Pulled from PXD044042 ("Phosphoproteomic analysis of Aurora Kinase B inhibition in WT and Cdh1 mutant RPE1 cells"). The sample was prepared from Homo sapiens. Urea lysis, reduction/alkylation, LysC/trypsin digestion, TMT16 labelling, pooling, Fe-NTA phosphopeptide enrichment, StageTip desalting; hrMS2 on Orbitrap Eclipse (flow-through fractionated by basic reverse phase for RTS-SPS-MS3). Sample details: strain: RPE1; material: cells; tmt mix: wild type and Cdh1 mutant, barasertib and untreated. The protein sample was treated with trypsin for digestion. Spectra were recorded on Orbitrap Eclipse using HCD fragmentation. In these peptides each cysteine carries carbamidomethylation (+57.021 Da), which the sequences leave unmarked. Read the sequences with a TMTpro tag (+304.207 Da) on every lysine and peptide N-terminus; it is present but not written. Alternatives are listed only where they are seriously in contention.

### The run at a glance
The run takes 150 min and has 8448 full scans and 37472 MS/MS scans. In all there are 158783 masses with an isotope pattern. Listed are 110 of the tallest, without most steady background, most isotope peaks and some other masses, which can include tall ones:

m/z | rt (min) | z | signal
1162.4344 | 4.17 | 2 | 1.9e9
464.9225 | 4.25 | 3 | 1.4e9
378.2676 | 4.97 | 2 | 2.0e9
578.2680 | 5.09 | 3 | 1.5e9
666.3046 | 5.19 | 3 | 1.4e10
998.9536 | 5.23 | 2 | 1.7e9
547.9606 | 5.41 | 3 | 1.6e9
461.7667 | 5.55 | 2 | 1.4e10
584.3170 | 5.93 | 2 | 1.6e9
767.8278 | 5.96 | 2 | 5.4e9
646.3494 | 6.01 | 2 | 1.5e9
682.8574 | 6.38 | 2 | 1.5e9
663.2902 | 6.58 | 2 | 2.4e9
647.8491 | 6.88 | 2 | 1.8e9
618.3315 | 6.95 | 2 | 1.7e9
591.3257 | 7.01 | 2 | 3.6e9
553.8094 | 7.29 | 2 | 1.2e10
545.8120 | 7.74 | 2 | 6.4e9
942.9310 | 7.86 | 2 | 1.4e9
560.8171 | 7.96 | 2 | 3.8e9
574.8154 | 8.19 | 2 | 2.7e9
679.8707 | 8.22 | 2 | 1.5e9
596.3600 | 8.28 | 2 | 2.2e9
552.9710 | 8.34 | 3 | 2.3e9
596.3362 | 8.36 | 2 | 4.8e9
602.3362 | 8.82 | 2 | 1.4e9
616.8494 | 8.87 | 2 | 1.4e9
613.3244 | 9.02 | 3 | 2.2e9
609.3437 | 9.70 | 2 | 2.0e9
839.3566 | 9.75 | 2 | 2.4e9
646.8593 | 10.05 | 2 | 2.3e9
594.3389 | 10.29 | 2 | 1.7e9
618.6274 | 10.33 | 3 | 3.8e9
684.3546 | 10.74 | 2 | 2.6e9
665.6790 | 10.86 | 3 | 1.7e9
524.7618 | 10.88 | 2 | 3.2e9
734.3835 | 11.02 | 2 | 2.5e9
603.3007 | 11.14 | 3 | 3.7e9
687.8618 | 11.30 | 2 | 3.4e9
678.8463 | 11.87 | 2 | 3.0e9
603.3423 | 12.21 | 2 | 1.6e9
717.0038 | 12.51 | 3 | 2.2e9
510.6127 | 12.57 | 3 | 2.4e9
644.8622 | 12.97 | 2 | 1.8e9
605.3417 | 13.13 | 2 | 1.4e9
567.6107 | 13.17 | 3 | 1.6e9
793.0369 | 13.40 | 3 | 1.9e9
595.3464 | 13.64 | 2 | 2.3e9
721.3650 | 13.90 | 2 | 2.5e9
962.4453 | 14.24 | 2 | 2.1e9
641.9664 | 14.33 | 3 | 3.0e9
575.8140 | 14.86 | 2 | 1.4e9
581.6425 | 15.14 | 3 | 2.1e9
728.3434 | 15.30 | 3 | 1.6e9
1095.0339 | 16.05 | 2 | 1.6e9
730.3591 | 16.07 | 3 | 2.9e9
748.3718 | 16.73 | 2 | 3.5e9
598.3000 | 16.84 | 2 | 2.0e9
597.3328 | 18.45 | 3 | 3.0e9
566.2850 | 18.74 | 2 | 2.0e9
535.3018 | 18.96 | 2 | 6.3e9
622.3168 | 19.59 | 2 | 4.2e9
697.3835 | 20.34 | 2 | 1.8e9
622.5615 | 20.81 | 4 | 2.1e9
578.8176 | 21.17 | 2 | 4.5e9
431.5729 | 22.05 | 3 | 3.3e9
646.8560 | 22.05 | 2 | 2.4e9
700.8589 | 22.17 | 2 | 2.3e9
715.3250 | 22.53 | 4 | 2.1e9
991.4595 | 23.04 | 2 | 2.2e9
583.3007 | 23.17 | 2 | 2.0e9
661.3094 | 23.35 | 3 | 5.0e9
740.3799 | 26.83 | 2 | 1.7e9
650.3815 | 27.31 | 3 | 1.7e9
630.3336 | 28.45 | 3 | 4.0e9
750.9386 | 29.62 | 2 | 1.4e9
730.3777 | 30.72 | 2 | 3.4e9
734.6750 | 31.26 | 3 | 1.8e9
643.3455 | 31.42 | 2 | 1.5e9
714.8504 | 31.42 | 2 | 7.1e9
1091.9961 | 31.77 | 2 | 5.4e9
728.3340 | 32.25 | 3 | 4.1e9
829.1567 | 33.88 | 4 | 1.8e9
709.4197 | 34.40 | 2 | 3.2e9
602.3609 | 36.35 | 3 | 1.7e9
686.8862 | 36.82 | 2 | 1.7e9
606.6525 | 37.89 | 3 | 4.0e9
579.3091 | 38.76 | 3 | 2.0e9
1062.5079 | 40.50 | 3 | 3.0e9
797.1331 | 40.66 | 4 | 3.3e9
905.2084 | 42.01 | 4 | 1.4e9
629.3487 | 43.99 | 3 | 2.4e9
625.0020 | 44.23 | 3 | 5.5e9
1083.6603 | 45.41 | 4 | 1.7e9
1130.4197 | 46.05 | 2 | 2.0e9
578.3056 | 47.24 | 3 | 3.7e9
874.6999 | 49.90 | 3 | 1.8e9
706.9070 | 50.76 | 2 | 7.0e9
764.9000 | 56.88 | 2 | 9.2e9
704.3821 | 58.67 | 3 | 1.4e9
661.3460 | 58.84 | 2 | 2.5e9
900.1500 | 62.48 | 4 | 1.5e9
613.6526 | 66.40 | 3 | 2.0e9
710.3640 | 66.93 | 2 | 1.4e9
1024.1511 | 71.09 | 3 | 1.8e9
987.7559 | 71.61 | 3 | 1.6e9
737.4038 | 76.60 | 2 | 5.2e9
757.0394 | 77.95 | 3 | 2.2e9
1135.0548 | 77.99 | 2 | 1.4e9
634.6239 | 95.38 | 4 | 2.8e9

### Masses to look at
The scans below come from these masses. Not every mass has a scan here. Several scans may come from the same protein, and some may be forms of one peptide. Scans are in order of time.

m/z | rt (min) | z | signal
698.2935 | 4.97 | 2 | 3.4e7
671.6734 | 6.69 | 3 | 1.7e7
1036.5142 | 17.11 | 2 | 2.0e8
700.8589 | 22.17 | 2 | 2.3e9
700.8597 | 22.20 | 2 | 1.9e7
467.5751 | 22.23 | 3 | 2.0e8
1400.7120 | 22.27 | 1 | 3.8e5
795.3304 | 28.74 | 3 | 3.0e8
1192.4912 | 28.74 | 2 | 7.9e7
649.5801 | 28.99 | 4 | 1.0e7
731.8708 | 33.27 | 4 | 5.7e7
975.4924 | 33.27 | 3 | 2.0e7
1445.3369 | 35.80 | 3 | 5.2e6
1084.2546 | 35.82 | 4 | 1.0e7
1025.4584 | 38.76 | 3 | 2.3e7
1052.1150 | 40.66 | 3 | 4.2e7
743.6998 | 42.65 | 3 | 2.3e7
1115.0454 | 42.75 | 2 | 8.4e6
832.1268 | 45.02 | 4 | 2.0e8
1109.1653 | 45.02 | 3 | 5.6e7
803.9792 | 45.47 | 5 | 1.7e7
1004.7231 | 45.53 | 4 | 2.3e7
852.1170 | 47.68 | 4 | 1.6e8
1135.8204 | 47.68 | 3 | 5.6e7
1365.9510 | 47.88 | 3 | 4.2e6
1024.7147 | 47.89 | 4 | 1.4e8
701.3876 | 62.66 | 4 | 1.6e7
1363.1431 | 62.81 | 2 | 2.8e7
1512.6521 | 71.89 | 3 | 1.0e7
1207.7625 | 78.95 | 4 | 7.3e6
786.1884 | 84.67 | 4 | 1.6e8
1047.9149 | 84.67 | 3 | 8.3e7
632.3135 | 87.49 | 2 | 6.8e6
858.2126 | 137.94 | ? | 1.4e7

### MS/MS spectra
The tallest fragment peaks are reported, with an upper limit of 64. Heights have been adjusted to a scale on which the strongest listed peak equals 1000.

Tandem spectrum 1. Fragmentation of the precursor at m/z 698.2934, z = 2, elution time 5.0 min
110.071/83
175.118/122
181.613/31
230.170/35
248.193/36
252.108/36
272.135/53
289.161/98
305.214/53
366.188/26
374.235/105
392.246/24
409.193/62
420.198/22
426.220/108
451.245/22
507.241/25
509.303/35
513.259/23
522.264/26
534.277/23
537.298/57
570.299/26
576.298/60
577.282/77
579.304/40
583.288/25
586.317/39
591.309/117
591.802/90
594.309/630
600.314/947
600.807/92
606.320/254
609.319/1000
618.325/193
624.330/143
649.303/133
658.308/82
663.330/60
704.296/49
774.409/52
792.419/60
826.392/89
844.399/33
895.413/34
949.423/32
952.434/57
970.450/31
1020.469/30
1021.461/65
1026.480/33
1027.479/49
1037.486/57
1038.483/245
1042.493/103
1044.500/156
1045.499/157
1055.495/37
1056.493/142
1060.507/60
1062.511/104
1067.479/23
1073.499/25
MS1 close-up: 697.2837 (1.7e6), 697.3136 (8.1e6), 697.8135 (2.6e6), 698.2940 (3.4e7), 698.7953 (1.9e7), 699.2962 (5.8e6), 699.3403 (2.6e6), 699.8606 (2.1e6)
Interpreted peaks:
  175.12 y1 +R
  289.16 y2 +N
  426.22 y3 +H
  594.31 y5 +PA
  272.14 y2-17
  409.19 y3-17
  577.28 y5-17
  663.33 y6-98
  826.39 y7-98
  537.30 b2-98
  704.30 b3-98
  649.30 p-98(2+)
  420.20 PAHN internal
  110.07 imm(H)
  305.21 cleaved tag
Interpretation: S[Phospho]YS[Phospho]PAHNR
Match confidence: confident
From: Thyroid hormone receptor-associated protein 3 (THRAP3, Q9Y2W1)

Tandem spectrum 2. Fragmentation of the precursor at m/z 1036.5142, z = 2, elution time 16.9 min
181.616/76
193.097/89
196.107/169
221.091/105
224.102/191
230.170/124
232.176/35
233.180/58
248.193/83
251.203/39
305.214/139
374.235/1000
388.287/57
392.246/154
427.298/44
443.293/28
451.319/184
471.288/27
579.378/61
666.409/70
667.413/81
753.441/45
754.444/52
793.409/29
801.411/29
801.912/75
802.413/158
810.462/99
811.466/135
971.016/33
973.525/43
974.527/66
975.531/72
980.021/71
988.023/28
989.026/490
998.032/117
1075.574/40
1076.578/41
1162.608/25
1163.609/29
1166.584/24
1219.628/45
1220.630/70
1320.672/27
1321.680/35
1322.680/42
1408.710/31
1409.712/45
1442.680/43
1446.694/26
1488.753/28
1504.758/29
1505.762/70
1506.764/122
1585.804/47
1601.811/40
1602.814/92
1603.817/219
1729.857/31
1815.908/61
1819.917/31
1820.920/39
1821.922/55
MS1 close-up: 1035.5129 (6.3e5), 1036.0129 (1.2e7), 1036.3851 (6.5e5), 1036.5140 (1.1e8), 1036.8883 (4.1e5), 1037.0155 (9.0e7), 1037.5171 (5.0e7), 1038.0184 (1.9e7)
Interpreted peaks:
  451.32 y1 +K
  579.38 y2 +Q
  666.41 y3 +S
  753.44 y4 +S
  810.46 y5 +G
  973.53 y6 +Y
  392.25 b1 +S
  471.29 b2-18
  305.21 cleaved tag
Interpretation: SPPS[Phospho]TGSTYGSSQK
Match confidence: unlikely
Runners-up: S[Phospho]PPSTGSTYGSSQK - unlikely; SPPST[Phospho]GSTYGSSQK - unlikely; SPPSTGS[Phospho]TYGSSQK - unlikely
From: Thyroid hormone receptor-associated protein 3 (THRAP3, Q9Y2W1), if the peptide is right

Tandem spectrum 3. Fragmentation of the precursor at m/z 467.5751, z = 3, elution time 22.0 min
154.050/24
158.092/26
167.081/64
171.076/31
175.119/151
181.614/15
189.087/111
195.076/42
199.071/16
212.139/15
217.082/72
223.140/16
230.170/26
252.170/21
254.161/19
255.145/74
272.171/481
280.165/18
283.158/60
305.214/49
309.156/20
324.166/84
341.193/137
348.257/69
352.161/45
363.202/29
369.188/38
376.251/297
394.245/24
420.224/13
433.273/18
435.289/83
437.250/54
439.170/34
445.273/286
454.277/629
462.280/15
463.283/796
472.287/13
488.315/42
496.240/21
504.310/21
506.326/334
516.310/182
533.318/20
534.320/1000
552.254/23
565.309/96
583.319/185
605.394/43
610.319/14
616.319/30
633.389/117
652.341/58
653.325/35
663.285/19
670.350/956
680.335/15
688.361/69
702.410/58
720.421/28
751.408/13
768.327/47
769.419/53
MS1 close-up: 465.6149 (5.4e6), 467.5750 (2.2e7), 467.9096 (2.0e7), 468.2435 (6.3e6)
Interpreted peaks:
  175.12 y1 +R
  272.17 y2 +P
  439.17 y3 +S[Phospho]
  552.25 y4 +L
  768.33 y6 +SE
  376.25 b1 +A
  463.28 b2 +S
  534.32 b3 +A
  633.39 b4 +V
  720.42 b5 +S
  158.09 y1-17
  254.16 y2-18
  255.15 y2-17
  341.19 y3-98
  454.28 y4-98
  583.32 y5-98
  663.29 y5-18
  670.35 y6-98
  769.42 y7-98
  445.27 b2-18
  516.31 b3-18
  702.41 b5-18
  348.26 a1
  435.29 a2
  506.33 a3
  605.39 a4
  189.09 SE-28 internal
  199.07 SE-18 internal
  217.08 SE internal
  305.21 cleaved tag
Interpretation: ASAVSELS[Phospho]PR
Match confidence: confident
From: Thyroid hormone receptor-associated protein 3 (THRAP3, Q9Y2W1)

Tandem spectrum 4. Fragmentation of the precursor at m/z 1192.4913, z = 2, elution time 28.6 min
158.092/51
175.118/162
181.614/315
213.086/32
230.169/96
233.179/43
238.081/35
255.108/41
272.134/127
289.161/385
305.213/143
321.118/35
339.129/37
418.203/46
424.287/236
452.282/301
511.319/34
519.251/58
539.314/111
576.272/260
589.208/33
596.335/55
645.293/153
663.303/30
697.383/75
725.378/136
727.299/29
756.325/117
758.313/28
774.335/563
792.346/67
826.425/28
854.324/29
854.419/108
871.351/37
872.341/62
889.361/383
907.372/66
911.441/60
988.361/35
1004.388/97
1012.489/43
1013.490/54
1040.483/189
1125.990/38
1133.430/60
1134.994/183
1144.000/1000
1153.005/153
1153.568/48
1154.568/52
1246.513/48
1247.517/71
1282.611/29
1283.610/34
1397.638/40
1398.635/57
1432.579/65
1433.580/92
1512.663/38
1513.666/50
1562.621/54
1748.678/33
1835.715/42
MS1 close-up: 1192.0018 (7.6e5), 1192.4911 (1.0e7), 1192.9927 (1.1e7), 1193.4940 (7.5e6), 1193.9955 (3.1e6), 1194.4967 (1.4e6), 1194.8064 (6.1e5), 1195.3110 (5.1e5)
Interpreted peaks:
  175.12 y1 +R
  289.16 y2 +N
  418.20 y3 +E
  519.25 y4 +T
  576.27 y5 +G
  452.28 b1 +F
  539.31 b2 +S
  596.34 b3 +G
  725.38 b4 +E
  854.42 b5 +E
  911.44 b6 +G
  1040.48 b7 +E
  1153.57 b8 +I
  1282.61 b9 +E
  1397.64 b10 +D
  1512.66 b11 +D
  158.09 y1-17
  272.13 y2-17
  645.29 y6-98
  774.34 y7-98
  889.36 y8-98
  1004.39 y9-98
  1133.43 y10-98
  1246.51 y11-98
  1432.58 y13-98
  424.29 a1
  511.32 a2
  697.38 a4
  826.43 a5
  1012.49 a7
  305.21 cleaved tag
  1013.49 a7 isotope
  1154.57 b8 isotope
  1247.52 y11-98 isotope
  1283.61 b9 isotope
  1398.64 b10 isotope
  1433.58 y13-98 isotope
  1513.67 b11 isotope
Interpretation: FSGEEGEIEDDES[Phospho]GTENR
Match confidence: confident
From: Thyroid hormone receptor-associated protein 3 (THRAP3, Q9Y2W1)

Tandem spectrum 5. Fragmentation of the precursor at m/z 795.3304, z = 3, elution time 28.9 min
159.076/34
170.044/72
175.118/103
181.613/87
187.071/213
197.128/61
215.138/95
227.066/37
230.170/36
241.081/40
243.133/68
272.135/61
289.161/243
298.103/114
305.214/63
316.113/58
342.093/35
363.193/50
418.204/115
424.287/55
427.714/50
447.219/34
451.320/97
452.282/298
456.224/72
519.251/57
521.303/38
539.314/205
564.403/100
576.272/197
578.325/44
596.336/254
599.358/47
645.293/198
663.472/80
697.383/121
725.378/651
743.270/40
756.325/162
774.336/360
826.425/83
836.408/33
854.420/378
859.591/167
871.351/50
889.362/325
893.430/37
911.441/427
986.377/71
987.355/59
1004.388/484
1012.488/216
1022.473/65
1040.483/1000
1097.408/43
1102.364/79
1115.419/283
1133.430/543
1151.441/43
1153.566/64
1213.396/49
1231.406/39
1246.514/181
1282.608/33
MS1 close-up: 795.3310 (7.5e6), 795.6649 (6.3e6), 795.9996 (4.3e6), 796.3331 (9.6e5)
Same neutral mass as scan 4, at another charge and at about the same time. Shared peaks include scan 4's b7, b8, b9, y1, y2, y3, y4 and y5.
Interpreted peaks:
  175.12 y1 +R
  289.16 y2 +N
  418.20 y3 +E
  519.25 y4 +T
  576.27 y5 +G
  743.27 y6 +S[Phospho]
  1102.36 y9 +DDE
  1231.41 y10 +E
  452.28 b1 +F
  539.31 b2 +S
  596.34 b3 +G
  725.38 b4 +E
  854.42 b5 +E
  911.44 b6 +G
  1040.48 b7 +E
  1153.57 b8 +I
  1282.61 b9 +E
  272.14 y2-17
  645.29 y6-98
  774.34 y7-98
  889.36 y8-98
  1004.39 y9-98
  1133.43 y10-98
  1213.40 y10-18
  1246.51 y11-98
  521.30 b2-18
  578.33 b3-18
  836.41 b5-18
  893.43 b6-18
  1022.47 b7-18
  424.29 a1
  697.38 a4
  826.43 a5
  1012.49 a7
  159.08 GT internal
  187.07 GE internal
  215.14 EI-28 internal
  243.13 EI internal
  298.10 GEE-18 internal
  316.11 GEE internal
  305.21 cleaved tag
Interpretation: FSGEEGEIEDDES[Phospho]GTENR
Match confidence: confident
From: Thyroid hormone receptor-associated protein 3 (THRAP3, Q9Y2W1)

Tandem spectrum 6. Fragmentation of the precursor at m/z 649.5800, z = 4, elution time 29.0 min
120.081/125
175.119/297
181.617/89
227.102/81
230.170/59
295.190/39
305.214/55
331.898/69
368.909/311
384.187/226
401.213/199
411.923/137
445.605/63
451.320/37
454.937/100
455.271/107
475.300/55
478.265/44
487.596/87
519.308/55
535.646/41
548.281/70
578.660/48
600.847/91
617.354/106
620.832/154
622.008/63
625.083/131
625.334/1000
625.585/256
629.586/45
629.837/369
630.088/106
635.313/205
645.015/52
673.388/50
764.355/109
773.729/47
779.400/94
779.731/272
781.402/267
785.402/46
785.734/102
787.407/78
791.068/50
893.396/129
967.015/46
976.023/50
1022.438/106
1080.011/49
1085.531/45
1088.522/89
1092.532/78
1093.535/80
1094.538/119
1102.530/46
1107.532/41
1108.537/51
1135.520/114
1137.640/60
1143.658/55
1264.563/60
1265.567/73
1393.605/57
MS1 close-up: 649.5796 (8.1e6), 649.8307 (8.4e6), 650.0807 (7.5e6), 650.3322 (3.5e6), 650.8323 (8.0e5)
Interpreted peaks:
  175.12 y1 +R
  401.21 y3 +PE
  548.28 y4 +F
  635.31 y5 +S
  764.36 y6 +E
  893.40 y7 +E
  1022.44 y8 +E
  1135.52 y9 +L
  1264.56 y10 +E
  1393.61 y11 +E
  295.19 b2(2+) +QR
  487.60 b6(3+)
  384.19 y3-17
  625.08 p-98(4+)
  120.08 imm(F)
  305.21 cleaved tag
  1265.57 y10 isotope
Interpretation: QRKT[Phospho]EELEEESFPER
Match confidence: confident
From: Thyroid hormone receptor-associated protein 3 (THRAP3, Q9Y2W1)

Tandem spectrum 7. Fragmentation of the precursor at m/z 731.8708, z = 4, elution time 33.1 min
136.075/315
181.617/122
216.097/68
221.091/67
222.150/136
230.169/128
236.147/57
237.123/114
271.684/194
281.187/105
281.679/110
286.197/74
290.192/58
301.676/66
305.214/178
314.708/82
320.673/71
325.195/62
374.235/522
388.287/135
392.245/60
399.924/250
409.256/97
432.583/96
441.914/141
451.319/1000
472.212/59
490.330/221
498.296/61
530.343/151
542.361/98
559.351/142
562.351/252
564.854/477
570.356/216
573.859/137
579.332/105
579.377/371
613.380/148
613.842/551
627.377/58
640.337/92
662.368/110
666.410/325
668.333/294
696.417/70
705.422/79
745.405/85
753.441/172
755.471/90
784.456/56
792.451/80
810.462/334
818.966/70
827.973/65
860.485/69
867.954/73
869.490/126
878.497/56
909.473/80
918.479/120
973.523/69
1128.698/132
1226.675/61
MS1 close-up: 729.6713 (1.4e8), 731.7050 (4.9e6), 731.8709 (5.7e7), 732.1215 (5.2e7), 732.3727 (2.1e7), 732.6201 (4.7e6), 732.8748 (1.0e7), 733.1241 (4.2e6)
Interpreted peaks:
  451.32 y1 +K
  579.38 y2 +Q
  290.19 y2(2+)
  666.41 y3 +S
  753.44 y4 +S
  810.46 y5 +G
  973.52 y6 +Y
  472.21 b1 +S[Phospho]
  668.33 b3 +PV
  579.33 b5(2+) +GK
  562.35 y2-17
  281.68 y2-17(2+)
  325.20 y3-17(2+)
  792.45 y5-18
  570.36 b3-98
  627.38 b4-98
  530.34 b5-98(2+)
  1226.68 b6-98
  613.84 b6-98(2+)
  662.37 b7-98(2+)
  640.34 a3
  216.10 SQ internal
  221.09 YG internal
  490.33 GK internal
  136.08 imm(Y)
  305.21 cleaved tag
Interpretation: S[Phospho]PVGKS[Phospho]PPSTGSTYGSSQK
Match confidence: confident
From: Thyroid hormone receptor-associated protein 3 (THRAP3, Q9Y2W1)

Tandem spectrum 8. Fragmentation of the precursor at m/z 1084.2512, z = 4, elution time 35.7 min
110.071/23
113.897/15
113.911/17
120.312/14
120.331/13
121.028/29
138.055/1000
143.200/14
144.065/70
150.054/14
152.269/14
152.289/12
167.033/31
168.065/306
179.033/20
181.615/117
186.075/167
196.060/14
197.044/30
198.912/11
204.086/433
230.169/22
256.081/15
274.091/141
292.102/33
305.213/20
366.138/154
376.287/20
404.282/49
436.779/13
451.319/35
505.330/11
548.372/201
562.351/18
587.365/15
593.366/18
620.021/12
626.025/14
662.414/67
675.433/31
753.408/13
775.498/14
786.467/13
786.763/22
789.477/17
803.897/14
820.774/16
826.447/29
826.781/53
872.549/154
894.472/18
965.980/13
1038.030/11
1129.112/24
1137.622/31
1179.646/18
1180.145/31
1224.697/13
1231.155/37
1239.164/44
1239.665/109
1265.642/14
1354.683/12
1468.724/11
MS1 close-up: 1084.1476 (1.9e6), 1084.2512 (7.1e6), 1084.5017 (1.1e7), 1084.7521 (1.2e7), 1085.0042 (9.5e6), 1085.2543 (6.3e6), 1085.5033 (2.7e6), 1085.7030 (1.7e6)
Interpreted peaks:
  451.32 y1 +K
  548.37 y2 +P
  662.41 y3 +N
  775.50 y4 +I
  872.55 y5 +P
  436.78 y5(2+)
  1224.70 y8 +TNH
  404.28 b1 +V
  505.33 b2 +T
  562.35 b3 +G
  675.43 b4 +L
  789.48 b5 +N
  1265.64 b9
  376.29 a1
  138.06 ox HexNAc fragment
  144.07 ox HexNAc fragment
  168.07 ox HexNAc-2H2O
  186.08 ox HexNAc-H2O
  204.09 ox HexNAc
  274.09 ox NeuAc-H2O
  292.10 ox NeuAc
  366.14 ox HexHexNAc
  826.45 Y1(3+)
  1137.62 Y0(2+)
  1239.16 Y1(2+)
  110.07 imm(H)
  305.21 cleaved tag
  826.78 Y1(3+) isotope
  1239.67 Y1(2+) isotope
Interpretation: VTGLNCTTNHPINPK, glycosylated (about 2060 Da of glycan, composition uncertain)
Match confidence: probable
From: Integrin alpha-5 (ITGA5, P08648)

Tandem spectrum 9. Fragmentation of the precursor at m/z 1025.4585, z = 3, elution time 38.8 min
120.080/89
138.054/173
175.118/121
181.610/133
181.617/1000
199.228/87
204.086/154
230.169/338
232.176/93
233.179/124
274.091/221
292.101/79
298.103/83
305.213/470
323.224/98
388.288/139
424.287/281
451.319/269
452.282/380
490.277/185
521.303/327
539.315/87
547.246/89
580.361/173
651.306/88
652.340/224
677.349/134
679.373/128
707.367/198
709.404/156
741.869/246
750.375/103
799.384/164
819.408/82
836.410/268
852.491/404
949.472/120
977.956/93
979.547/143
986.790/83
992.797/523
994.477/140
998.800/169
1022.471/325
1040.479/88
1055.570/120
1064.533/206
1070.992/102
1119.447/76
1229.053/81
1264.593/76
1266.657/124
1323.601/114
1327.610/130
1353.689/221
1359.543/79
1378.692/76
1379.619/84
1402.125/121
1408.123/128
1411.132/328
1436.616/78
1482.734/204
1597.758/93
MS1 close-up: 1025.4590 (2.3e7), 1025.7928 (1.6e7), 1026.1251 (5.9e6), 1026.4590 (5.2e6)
Relative to scan 5, the neutral mass is about 690.38 Da heavier. Shared peaks include that scan's b1. Moved by the same mass: scan 5's y2 to 979.55 (y5 here), y5 to 1266.66 (y8 here).
Interpreted peaks:
  451.32 y1 +K
  580.36 y2 +E
  709.40 y3 +E
  979.55 y5 +NR
  490.28 y5(2+)
  1266.66 y8 +GTE
  1353.69 y9 +S
  677.35 y9(2+)
  1482.73 y10 +E
  741.87 y10(2+)
  1597.76 y11 +D
  799.38 y11(2+)
  977.96 y14(2+) +IED
  1070.99 y16(2+) +GE
  452.28 b1 +F
  521.30 b2-98
  707.37 b4-98
  836.41 b5-98
  1022.47 b7-98
  1264.59 b9-98
  1379.62 b10-98
  424.29 a1
  992.80 p-98(3+)
  120.08 imm(F)
  305.21 cleaved tag
Interpretation: FS[Phospho]GEEGEIEDDESGTENREEK
Match confidence: confident
From: Thyroid hormone receptor-associated protein 3 (THRAP3, Q9Y2W1)

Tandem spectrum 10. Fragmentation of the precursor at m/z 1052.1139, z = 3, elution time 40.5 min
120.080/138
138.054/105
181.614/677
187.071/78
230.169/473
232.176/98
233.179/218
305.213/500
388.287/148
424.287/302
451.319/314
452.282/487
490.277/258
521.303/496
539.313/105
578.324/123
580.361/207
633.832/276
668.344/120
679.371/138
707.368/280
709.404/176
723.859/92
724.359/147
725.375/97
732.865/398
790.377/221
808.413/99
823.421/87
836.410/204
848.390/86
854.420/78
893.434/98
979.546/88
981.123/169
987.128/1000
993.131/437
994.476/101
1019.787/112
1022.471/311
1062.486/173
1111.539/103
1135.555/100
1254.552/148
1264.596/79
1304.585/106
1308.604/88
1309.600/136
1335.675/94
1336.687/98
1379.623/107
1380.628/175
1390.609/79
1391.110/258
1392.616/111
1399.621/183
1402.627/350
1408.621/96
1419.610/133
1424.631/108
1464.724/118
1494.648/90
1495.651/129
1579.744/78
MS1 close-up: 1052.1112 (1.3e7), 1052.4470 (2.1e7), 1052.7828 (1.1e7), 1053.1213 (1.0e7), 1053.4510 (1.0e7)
Compared with scan 9, the neutral mass is about 79.97 Da heavier. Recurring here: that scan's b1, y1, y2, y3, y5 and y5(2+).
Interpreted peaks:
  451.32 y1 +K
  580.36 y2 +E
  709.40 y3 +E
  979.55 y5 +NR
  490.28 y5(2+)
  633.83 y8(2+) +GTE
  452.28 b1 +F
  1335.68 y9-98
  668.34 y9-98(2+)
  1464.72 y10-98
  732.87 y10-98(2+)
  1579.74 y11-98
  790.38 y11-98(2+)
  521.30 b2-98
  578.32 b3-98
  707.37 b4-98
  836.41 b5-98
  893.43 b6-98
  1022.47 b7-98
  1135.56 b8-98
  1264.60 b9-98
  1379.62 b10-98
  1494.65 b11-98
  424.29 a1
  187.07 GE internal
  120.08 imm(F)
  305.21 cleaved tag
  1336.69 y9-98 isotope
  1380.63 b10-98 isotope
  1495.65 b11-98 isotope
Interpretation: FS[Phospho]GEEGEIEDDES[Phospho]GTENREEK
Match confidence: probable
From: Thyroid hormone receptor-associated protein 3 (THRAP3, Q9Y2W1)

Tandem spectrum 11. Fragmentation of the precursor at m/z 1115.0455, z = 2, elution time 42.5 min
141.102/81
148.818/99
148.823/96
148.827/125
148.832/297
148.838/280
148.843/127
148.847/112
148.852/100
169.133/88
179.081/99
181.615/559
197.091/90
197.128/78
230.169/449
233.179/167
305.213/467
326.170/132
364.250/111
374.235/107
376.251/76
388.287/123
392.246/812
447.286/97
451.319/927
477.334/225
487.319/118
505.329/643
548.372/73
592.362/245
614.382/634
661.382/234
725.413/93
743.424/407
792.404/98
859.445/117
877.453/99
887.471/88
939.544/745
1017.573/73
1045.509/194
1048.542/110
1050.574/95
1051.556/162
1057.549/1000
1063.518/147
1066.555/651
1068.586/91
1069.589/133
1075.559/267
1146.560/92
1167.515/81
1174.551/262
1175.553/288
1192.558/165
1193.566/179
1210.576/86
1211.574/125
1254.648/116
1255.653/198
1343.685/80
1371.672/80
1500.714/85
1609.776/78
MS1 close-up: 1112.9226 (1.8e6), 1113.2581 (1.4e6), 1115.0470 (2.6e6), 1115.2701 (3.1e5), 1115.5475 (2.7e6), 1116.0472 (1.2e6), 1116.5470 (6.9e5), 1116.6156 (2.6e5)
Interpreted peaks:
  451.32 y1 +K
  614.38 y2 +Y
  743.42 y3 +E
  939.54 y5 +PV
  1068.59 y6 +E
  1254.65 y8 +GE
  392.25 b1 +S
  505.33 b2 +L
  592.36 b3 +S
  725.41 y3-18
  1050.57 y6-18
  1051.56 y6-17
  487.32 b2-18
  661.38 b4-98
  877.45 b6-98
  1063.52 b8-98
  1192.56 b9-98
  364.25 a1
  477.33 a2
  169.13 PV-28 internal
  197.13 PV internal
  326.17 EPV internal
  305.21 cleaved tag
  1193.57 b9-98 isotope
Interpretation: SLSS[Phospho]SEGEEPVEYK
Match confidence: likely
Runners-up: SLSSS[Phospho]EGEEPVEYK - unlikely
From: Integrin alpha-5 (ITGA5, P08648)

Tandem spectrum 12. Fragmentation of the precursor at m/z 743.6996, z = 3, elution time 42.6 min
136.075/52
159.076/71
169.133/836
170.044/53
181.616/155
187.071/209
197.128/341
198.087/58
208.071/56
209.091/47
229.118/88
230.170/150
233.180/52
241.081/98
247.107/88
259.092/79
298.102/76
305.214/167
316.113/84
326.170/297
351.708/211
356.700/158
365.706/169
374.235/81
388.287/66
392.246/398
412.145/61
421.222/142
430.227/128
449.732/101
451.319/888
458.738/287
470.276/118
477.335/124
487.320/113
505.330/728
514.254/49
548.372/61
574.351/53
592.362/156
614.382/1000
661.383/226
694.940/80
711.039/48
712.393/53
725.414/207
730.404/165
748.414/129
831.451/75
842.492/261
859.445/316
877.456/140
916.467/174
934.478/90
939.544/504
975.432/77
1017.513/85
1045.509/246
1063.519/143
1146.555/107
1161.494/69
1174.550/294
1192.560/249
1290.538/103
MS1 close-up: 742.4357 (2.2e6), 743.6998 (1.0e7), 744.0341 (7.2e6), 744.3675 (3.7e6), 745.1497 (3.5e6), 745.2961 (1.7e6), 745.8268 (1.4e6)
Interpreted peaks:
  451.32 y1 +K
  614.38 y2 +Y
  842.49 y4 +VE
  939.54 y5 +P
  470.28 y5(2+)
  392.25 b1 +S
  505.33 b2 +L
  592.36 b3 +S
  975.43 b6 +S[Phospho]SE
  1161.49 b8 +GE
  1290.54 b9 +E
  725.41 y3-18
  487.32 b2-18
  574.35 b3-18
  661.38 b4-98
  748.41 b5-98
  877.46 b6-98
  934.48 b7-98
  1063.52 b8-98
  1192.56 b9-98
  477.34 a2
  711.04 p-98(3+)
  159.08 EG-28 internal
  169.13 PV-28 internal
  187.07 EG internal
  197.13 PV internal
  229.12 VE internal
  241.08 EE-18 internal
  259.09 EE internal
  298.10 EGE-18 internal
  316.11 EGE internal
  326.17 EPV internal
  136.08 imm(Y)
  305.21 cleaved tag
Interpretation: SLSS[Phospho]SEGEEPVEYK
Match confidence: likely
Runners-up: SLSSS[Phospho]EGEEPVEYK - unlikely
From: Integrin alpha-5 (ITGA5, P08648)

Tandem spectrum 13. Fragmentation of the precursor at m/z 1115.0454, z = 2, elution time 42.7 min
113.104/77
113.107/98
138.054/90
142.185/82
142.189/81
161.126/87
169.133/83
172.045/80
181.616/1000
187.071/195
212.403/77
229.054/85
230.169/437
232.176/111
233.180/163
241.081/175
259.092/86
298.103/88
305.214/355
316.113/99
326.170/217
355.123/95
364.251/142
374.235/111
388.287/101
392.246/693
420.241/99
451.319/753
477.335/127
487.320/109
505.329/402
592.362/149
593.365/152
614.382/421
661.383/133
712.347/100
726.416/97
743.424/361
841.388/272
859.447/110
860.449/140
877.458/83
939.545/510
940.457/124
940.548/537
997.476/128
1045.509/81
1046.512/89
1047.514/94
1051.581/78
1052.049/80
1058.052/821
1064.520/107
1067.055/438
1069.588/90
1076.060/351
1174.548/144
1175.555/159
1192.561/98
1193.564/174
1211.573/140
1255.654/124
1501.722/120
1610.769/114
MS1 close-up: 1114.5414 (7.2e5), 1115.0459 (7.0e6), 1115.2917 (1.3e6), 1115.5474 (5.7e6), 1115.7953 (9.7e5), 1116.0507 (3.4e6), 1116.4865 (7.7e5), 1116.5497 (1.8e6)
Interpreted peaks:
  451.32 y1 +K
  614.38 y2 +Y
  743.42 y3 +E
  939.55 y5 +PV
  392.25 b1 +S
  505.33 b2 +L
  592.36 b3 +S
  487.32 b2-18
  661.38 b4-98
  877.46 b6-98
  1192.56 b9-98
  364.25 a1
  477.34 a2
  298.10 EGE-18 internal
  316.11 EGE internal
  326.17 EPV internal
  305.21 cleaved tag
  940.55 y5 isotope
Interpretation: SLSS[Phospho]SEGEEPVEYK
Match confidence: likely
Runners-up: SLSSS[Phospho]EGEEPVEYK - unlikely
From: Integrin alpha-5 (ITGA5, P08648)

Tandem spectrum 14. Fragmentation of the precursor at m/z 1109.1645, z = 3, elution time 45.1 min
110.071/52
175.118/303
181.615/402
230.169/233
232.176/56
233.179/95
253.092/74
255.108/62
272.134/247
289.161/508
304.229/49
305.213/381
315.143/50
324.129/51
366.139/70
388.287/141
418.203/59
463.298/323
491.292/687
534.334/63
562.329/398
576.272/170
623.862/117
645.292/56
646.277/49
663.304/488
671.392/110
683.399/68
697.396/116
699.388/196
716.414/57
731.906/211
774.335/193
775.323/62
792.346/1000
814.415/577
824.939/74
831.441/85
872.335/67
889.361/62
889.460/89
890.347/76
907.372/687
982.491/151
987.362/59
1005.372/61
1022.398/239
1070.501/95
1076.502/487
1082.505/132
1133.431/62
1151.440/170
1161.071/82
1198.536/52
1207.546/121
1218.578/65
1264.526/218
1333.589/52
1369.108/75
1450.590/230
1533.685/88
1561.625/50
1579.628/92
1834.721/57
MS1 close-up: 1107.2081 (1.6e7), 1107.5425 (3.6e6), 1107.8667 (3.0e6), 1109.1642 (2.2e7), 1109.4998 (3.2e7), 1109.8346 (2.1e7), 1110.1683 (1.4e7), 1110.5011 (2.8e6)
Against scan 5, this peptide measures about 941.50 Da heavier. Shared peaks include scan 5's y1, y2, y3 and y5.
Interpreted peaks:
  175.12 y1 +R
  289.16 y2 +N
  418.20 y3 +E
  576.27 y5 +GT
  663.30 y6 +S
  792.35 y7 +E
  907.37 y8 +D
  1022.40 y9 +D
  1151.44 y10 +E
  1264.53 y11 +I
  1450.59 y13 +GE
  1579.63 y14 +E
  491.29 b1 +W
  562.33 b2 +A
  699.39 b3 +H
  814.42 b4 +D
  623.86 b5(2+) +K
  697.40 b6(2+) +F
  272.13 y2-17
  645.29 y6-18
  646.28 y6-17
  774.34 y7-18
  775.32 y7-17
  889.36 y8-18
  890.35 y8-17
  1005.37 y9-17
  1133.43 y10-18
  1561.63 y14-18
  1834.72 y17-98
  1207.55 y19-98(2+)
  1333.59 y21-98(2+)
  1369.11 y22-98(2+)
  731.91 b7-98(2+)
  824.94 b9-98(2+)
  889.46 b10-98(2+)
  982.49 b12-98(2+)
  1161.07 b15-98(2+)
  1218.58 b16-98(2+)
  463.30 a1
  534.33 a2
  671.39 a3
  1076.50 p-98(3+)
  253.09 HD internal
  324.13 AHD internal
  110.07 imm(H)
  305.21 cleaved tag
Interpretation: WAHDKFS[Phospho]GEEGEIEDDESGTENR
Match confidence: confident
From: Thyroid hormone receptor-associated protein 3 (THRAP3, Q9Y2W1)

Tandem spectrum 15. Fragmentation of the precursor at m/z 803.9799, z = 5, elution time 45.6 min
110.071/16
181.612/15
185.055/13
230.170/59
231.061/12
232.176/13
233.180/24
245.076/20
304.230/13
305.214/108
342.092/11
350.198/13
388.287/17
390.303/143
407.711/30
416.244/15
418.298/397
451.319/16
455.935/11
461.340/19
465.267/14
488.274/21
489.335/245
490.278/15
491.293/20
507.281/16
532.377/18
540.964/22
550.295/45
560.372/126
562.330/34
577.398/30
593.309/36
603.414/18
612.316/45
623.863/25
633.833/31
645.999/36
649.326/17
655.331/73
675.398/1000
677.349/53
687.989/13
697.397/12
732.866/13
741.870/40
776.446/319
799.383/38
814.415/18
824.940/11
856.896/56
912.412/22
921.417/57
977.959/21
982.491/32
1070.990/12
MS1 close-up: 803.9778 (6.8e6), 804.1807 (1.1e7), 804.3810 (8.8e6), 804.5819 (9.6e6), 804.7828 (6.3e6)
Relative to scan 14, this peptide measures about 690.39 Da heavier. The peaks in common include that scan's b1, b2, b4, b5(2+) and b6(2+).
Interpreted peaks:
  451.32 y1 +K
  490.28 y5(2+)
  633.83 y8(2+) +GTE
  677.35 y9(2+) +S
  741.87 y10(2+) +E
  799.38 y11(2+) +D
  856.90 y12(2+) +D
  921.42 y13(2+) +E
  977.96 y14(2+) +I
  1070.99 y16(2+) +GE
  491.29 b1 +W
  562.33 b2 +A
  350.20 b3(2+) +H
  814.42 b4 +D
  407.71 b4(2+)
  623.86 b5(2+) +K
  416.24 b5(3+)
  697.40 b6(2+) +F
  465.27 b6(3+)
  687.99 b12(3+)
  732.87 y10-18(2+)
  912.41 y13-18(2+)
  824.94 b9-98(2+)
  982.49 b12-98(2+)
  110.07 imm(H)
  305.21 cleaved tag
Interpretation: WAHDKFS[Phospho]GEEGEIEDDESGTENREEK
Match confidence: confident
From: Thyroid hormone receptor-associated protein 3 (THRAP3, Q9Y2W1)

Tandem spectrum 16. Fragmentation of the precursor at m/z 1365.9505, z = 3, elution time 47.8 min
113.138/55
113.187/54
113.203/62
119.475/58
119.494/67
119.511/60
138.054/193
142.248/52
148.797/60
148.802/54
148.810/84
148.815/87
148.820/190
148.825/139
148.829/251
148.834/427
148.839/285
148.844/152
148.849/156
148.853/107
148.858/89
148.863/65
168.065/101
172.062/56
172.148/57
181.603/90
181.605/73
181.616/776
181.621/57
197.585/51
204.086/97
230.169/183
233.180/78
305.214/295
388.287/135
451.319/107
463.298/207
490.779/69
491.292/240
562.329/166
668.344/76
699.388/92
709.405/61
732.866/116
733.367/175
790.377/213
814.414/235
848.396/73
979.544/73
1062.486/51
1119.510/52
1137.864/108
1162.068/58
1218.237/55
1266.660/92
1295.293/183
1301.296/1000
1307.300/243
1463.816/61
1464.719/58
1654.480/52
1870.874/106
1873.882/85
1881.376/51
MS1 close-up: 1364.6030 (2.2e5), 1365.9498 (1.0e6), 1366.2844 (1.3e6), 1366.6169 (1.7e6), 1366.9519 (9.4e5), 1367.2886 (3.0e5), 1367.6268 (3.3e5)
Compared with scan 15, this peptide measures about 79.97 Da heavier. Recurring here: scan 15's b1, b2, b4 and y1.
Interpreted peaks:
  451.32 y1 +K
  709.41 y3 +EE
  979.54 y5 +NR
  1266.66 y8 +GTE
  491.29 b1 +W
  562.33 b2 +A
  699.39 b3 +H
  814.41 b4 +D
  668.34 y9-98(2+)
  1464.72 y10-98
  732.87 y10-98(2+)
  790.38 y11-98(2+)
  463.30 a1
  305.21 cleaved tag
  733.37 y10-98(2+) isotope
Interpretation: WAHDKFS[Phospho]GEEGEIEDDES[Phospho]GTENREEK
Match confidence: probable
From: Thyroid hormone receptor-associated protein 3 (THRAP3, Q9Y2W1)

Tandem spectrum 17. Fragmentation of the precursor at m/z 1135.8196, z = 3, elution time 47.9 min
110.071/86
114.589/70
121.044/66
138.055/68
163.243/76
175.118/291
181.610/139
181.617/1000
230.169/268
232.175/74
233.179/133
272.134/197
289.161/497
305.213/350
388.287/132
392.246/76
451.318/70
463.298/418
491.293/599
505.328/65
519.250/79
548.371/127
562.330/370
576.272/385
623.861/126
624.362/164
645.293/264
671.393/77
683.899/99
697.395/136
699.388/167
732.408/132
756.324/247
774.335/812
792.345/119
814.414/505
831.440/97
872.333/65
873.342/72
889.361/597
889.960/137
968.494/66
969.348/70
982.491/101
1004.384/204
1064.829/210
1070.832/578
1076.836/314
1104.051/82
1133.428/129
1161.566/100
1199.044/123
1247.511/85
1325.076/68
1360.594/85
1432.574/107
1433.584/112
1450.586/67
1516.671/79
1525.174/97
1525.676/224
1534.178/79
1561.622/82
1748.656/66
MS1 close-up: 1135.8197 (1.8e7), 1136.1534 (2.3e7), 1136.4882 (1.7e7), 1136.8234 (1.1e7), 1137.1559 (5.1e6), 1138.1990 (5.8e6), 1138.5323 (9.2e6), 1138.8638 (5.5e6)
Relative to scan 14, the neutral mass is about 79.97 Da heavier. The peaks in common include that scan's b2, b3, b4, b5(2+), b6(2+), y1, y2 and y5.
Interpreted peaks:
  175.12 y1 +R
  289.16 y2 +N
  519.25 y4 +TE
  576.27 y5 +G
  491.29 b1 +W
  562.33 b2 +A
  699.39 b3 +H
  814.41 b4 +D
  623.86 b5(2+) +K
  697.40 b6(2+) +F
  272.13 y2-17
  645.29 y6-98
  774.34 y7-98
  889.36 y8-98
  1004.38 y9-98
  1133.43 y10-98
  1432.57 y13-98
  1561.62 y14-98
  982.49 b12-98(2+)
  463.30 a1
  671.39 a3
  110.07 imm(H)
  305.21 cleaved tag
  624.36 b5(2+) isotope
  1433.58 y13-98 isotope
Interpretation: WAHDKFS[Phospho]GEEGEIEDDES[Phospho]GTENR
Match confidence: confident
From: Thyroid hormone receptor-associated protein 3 (THRAP3, Q9Y2W1)

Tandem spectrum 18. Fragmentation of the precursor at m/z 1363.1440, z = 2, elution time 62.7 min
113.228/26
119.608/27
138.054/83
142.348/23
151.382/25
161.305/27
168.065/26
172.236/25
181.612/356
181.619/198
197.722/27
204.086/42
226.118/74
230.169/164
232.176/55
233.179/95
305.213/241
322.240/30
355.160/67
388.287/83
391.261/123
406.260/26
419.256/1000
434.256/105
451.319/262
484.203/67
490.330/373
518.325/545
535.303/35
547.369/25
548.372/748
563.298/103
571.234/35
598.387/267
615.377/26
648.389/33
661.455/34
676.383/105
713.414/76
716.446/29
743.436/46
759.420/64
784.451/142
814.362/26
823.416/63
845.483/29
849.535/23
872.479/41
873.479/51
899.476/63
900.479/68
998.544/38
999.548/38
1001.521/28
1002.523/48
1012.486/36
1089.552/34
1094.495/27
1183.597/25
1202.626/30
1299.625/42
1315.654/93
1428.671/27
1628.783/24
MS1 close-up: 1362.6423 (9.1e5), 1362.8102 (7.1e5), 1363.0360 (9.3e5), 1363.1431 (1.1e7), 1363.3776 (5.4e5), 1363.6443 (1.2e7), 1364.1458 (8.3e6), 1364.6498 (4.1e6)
Interpreted peaks:
  451.32 y1 +K
  598.39 y2 +F
  713.41 y3 +D
  784.45 y4 +A
  899.48 y5 +D
  998.54 y6 +V
  419.26 b1 +N
  518.33 b2 +V
  615.38 b3 +P
  743.44 b4 +Q
  872.48 b5 +E
  1001.52 b6 +E
  1428.67 b10-17
  391.26 a1
  490.33 a2
  226.12 PQ internal
  355.16 PQE internal
  484.20 PQEE internal
  571.23 PQEES internal
  305.21 cleaved tag
  900.48 y5 isotope
  999.55 y6 isotope
Interpretation: NVPQEESLEDS[Phospho]DVDADFK
Match confidence: likely
Runners-up: NVPQEES[Phospho]LEDSDVDADFK - unlikely
From: Importin subunit alpha-4 (KPNA3, O00505)

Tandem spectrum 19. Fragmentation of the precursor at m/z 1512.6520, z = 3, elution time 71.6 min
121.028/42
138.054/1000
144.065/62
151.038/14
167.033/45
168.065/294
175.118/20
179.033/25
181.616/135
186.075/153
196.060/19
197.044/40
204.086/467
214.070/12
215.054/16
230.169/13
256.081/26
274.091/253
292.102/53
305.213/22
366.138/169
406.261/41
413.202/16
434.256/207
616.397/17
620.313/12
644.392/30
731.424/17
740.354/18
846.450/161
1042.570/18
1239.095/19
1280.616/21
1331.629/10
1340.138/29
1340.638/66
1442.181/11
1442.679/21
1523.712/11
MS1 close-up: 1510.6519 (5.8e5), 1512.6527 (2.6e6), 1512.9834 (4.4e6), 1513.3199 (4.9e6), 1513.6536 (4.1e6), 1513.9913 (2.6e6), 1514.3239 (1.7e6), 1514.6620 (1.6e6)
Interpreted peaks: no assignments
Interpretation: not identified

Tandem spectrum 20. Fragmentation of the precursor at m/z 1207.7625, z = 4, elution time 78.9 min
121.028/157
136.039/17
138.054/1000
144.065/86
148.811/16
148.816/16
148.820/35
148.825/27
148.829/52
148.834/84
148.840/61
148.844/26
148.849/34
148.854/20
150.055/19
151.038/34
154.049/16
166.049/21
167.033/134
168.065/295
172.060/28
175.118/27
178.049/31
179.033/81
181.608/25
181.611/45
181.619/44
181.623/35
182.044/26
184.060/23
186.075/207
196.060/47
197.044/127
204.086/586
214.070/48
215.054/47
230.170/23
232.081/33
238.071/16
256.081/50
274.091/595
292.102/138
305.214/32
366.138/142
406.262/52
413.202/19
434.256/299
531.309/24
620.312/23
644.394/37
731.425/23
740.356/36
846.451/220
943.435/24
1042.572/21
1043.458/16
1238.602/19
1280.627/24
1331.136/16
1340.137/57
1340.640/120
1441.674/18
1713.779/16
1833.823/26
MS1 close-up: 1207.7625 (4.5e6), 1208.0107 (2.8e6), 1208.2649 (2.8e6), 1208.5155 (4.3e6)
Interpreted peaks:
  175.12 y1 +R
  434.26 b1 +E
  531.31 b2 +P
  644.39 b3 +L
  731.43 b4 +S
  846.45 b5 +D
  1042.57 b7 +PV
  406.26 a1
  138.05 ox HexNAc fragment
  144.07 ox HexNAc fragment
  168.07 ox HexNAc-2H2O
  186.08 ox HexNAc-H2O
  204.09 ox HexNAc
  274.09 ox NeuAc-H2O
  292.10 ox NeuAc
  366.14 ox HexHexNAc
  1238.60 Y0(2+)
  1340.14 Y1(2+)
  1441.67 Y2(2+)
  413.20 PLSD internal
  305.21 cleaved tag
  1340.64 Y1(2+) isotope
Interpretation: EPLSDPVGTCYLSTDNFTR with an N-glycan of about 2352 Da, composition not settled
Match confidence: probable
From: Integrin alpha-5 (ITGA5, P08648)

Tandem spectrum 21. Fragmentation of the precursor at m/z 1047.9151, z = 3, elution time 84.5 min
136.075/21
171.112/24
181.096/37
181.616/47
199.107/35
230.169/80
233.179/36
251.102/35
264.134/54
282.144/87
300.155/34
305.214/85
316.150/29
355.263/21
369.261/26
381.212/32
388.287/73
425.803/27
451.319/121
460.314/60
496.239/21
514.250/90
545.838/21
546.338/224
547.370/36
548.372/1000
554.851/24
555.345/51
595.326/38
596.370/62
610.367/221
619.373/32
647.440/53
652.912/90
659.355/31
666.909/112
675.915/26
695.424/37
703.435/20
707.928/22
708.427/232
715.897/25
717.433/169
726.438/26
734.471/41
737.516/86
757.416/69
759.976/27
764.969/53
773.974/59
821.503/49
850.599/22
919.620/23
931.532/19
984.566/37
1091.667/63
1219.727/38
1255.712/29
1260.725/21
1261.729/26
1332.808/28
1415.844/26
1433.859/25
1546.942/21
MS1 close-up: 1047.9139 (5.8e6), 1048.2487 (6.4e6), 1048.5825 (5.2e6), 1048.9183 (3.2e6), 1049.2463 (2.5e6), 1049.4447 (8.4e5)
Interpreted peaks:
  451.32 y1 +K
  548.37 y2 +P
  647.44 y3 +V
  734.47 y4 +S
  821.50 y5 +S
  984.57 y6 +Y
  737.52 b1 +K
  369.26 b1(2+)
  850.60 b2 +L
  425.80 b2(2+)
  595.33 b5(2+) +S[Phospho]GD
  659.36 b6(2+) +Q
  715.90 b7(2+) +I
  919.62 b3-98
  460.31 b3-98(2+)
  1091.67 b5-98
  546.34 b5-98(2+)
  1219.73 b6-98
  610.37 b6-98(2+)
  1332.81 b7-98
  666.91 b7-98(2+)
  1433.86 b8-98
  757.42 b8-18(2+)
  1546.94 b9-98
  773.97 b9-98(2+)
  171.11 PT-28 internal
  181.10 PT-18 internal
  199.11 PT internal
  251.10 YS internal
  282.14 PTT-18 internal
  300.16 PTT internal
  316.15 TVD internal
  514.25 PTTVD internal
  136.08 imm(Y)
  305.21 cleaved tag
Interpretation: KLS[Phospho]GDQITLPTTVDYSSVPK
Match confidence: confident
From: Receptor-binding cancer antigen expressed on SiSo cells (EBAG9, O00559)

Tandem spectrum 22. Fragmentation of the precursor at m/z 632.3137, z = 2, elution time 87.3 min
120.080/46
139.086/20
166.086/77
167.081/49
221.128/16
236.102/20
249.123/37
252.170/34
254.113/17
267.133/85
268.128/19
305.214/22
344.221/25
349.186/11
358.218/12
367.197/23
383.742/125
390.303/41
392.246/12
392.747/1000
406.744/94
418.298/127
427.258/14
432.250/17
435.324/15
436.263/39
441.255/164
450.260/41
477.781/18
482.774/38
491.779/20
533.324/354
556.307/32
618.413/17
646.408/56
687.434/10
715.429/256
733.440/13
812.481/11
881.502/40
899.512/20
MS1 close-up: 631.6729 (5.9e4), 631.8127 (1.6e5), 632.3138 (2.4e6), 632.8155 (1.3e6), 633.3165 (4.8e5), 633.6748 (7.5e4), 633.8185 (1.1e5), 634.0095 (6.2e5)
Interpreted peaks:
  166.09 y1 +F
  267.13 y2 +T
  418.30 b1 +I
  533.32 b2 +D
  646.41 b3 +I
  249.12 y2-18
  715.43 b4-98
  812.48 b5-98
  899.51 b6-98
  390.30 a1
  618.41 a3
  120.08 imm(F)
  305.21 cleaved tag
Interpretation: IDIS[Phospho]PSTF
Match confidence: probable
From: Thyroid hormone receptor-associated protein 3 (THRAP3, Q9Y2W1)

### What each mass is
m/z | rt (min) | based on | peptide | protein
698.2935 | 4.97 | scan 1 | S[Phospho]YS[Phospho]PAHNR | THRAP3
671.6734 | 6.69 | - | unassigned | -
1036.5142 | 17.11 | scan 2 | SPPS[Phospho]TGSTYGSSQK (only a guess) | THRAP3, if the peptide is right
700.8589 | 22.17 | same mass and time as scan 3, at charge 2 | ASAVSELS[Phospho]PR | THRAP3
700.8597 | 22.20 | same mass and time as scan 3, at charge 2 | ASAVSELS[Phospho]PR | THRAP3
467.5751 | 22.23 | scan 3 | ASAVSELS[Phospho]PR | THRAP3
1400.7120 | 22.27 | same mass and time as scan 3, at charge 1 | ASAVSELS[Phospho]PR | THRAP3
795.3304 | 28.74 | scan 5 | FSGEEGEIEDDES[Phospho]GTENR | THRAP3
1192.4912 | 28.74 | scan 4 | FSGEEGEIEDDES[Phospho]GTENR | THRAP3
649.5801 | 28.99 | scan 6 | QRKT[Phospho]EELEEESFPER | THRAP3
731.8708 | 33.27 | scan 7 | S[Phospho]PVGKS[Phospho]PPSTGSTYGSSQK | THRAP3
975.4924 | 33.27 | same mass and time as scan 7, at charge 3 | S[Phospho]PVGKS[Phospho]PPSTGSTYGSSQK | THRAP3
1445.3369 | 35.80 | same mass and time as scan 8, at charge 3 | VTGLNCTTNHPINPK plus an N-glycan near 2060 Da; its composition is open | ITGA5
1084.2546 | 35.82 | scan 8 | VTGLNCTTNHPINPK carrying about 2060 Da of N-glycan of unsettled composition | ITGA5
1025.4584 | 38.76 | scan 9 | FS[Phospho]GEEGEIEDDESGTENREEK | THRAP3
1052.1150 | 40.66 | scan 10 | FS[Phospho]GEEGEIEDDES[Phospho]GTENREEK | THRAP3
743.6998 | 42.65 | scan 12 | SLSS[Phospho]SEGEEPVEYK (site uncertain) | ITGA5
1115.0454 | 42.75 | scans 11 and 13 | SLSS[Phospho]SEGEEPVEYK (site uncertain) | ITGA5
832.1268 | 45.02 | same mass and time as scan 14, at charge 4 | WAHDKFS[Phospho]GEEGEIEDDESGTENR | THRAP3
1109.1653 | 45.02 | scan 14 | WAHDKFS[Phospho]GEEGEIEDDESGTENR | THRAP3
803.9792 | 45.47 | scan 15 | WAHDKFS[Phospho]GEEGEIEDDESGTENREEK | THRAP3
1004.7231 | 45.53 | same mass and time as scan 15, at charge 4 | WAHDKFS[Phospho]GEEGEIEDDESGTENREEK | THRAP3
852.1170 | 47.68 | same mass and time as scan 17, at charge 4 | WAHDKFS[Phospho]GEEGEIEDDES[Phospho]GTENR | THRAP3
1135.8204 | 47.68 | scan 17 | WAHDKFS[Phospho]GEEGEIEDDES[Phospho]GTENR | THRAP3
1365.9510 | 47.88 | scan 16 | WAHDKFS[Phospho]GEEGEIEDDES[Phospho]GTENREEK | THRAP3
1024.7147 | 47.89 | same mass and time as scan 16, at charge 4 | WAHDKFS[Phospho]GEEGEIEDDES[Phospho]GTENREEK | THRAP3
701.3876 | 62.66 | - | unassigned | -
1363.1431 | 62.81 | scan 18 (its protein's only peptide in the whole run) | NVPQEESLEDS[Phospho]DVDADFK (site uncertain) | KPNA3 (rests on one peptide)
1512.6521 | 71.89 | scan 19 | unassigned | -
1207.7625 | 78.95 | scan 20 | EPLSDPVGTCYLSTDNFTR, glycosylated (about 2352 Da of glycan, composition uncertain) | ITGA5
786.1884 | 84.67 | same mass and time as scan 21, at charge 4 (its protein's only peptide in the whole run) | KLS[Phospho]GDQITLPTTVDYSSVPK | EBAG9 (rests on one peptide)
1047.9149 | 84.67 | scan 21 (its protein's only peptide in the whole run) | KLS[Phospho]GDQITLPTTVDYSSVPK | EBAG9 (rests on one peptide)
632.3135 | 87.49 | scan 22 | IDIS[Phospho]PSTF | THRAP3
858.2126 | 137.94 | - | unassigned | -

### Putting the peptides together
- Scans 1, 3, 4, 5, 6, 7, 9, 10, 14, 15, 16, 17 and 22: 9 peptides of Thyroid hormone receptor-associated protein 3 (THRAP3, Q9Y2W1). These scans cover residues 53-60, 236-245, 315-333, 484-498, 679-686 and 922-947 of its 955 residues. Scan 2 may belong here too.
- Scans 8, 11, 12, 13 and 20: 3 peptides of Integrin alpha-5 (ITGA5, P08648). These scans cover residues 124-137, 167-185 and 864-878 of its 1049 residues.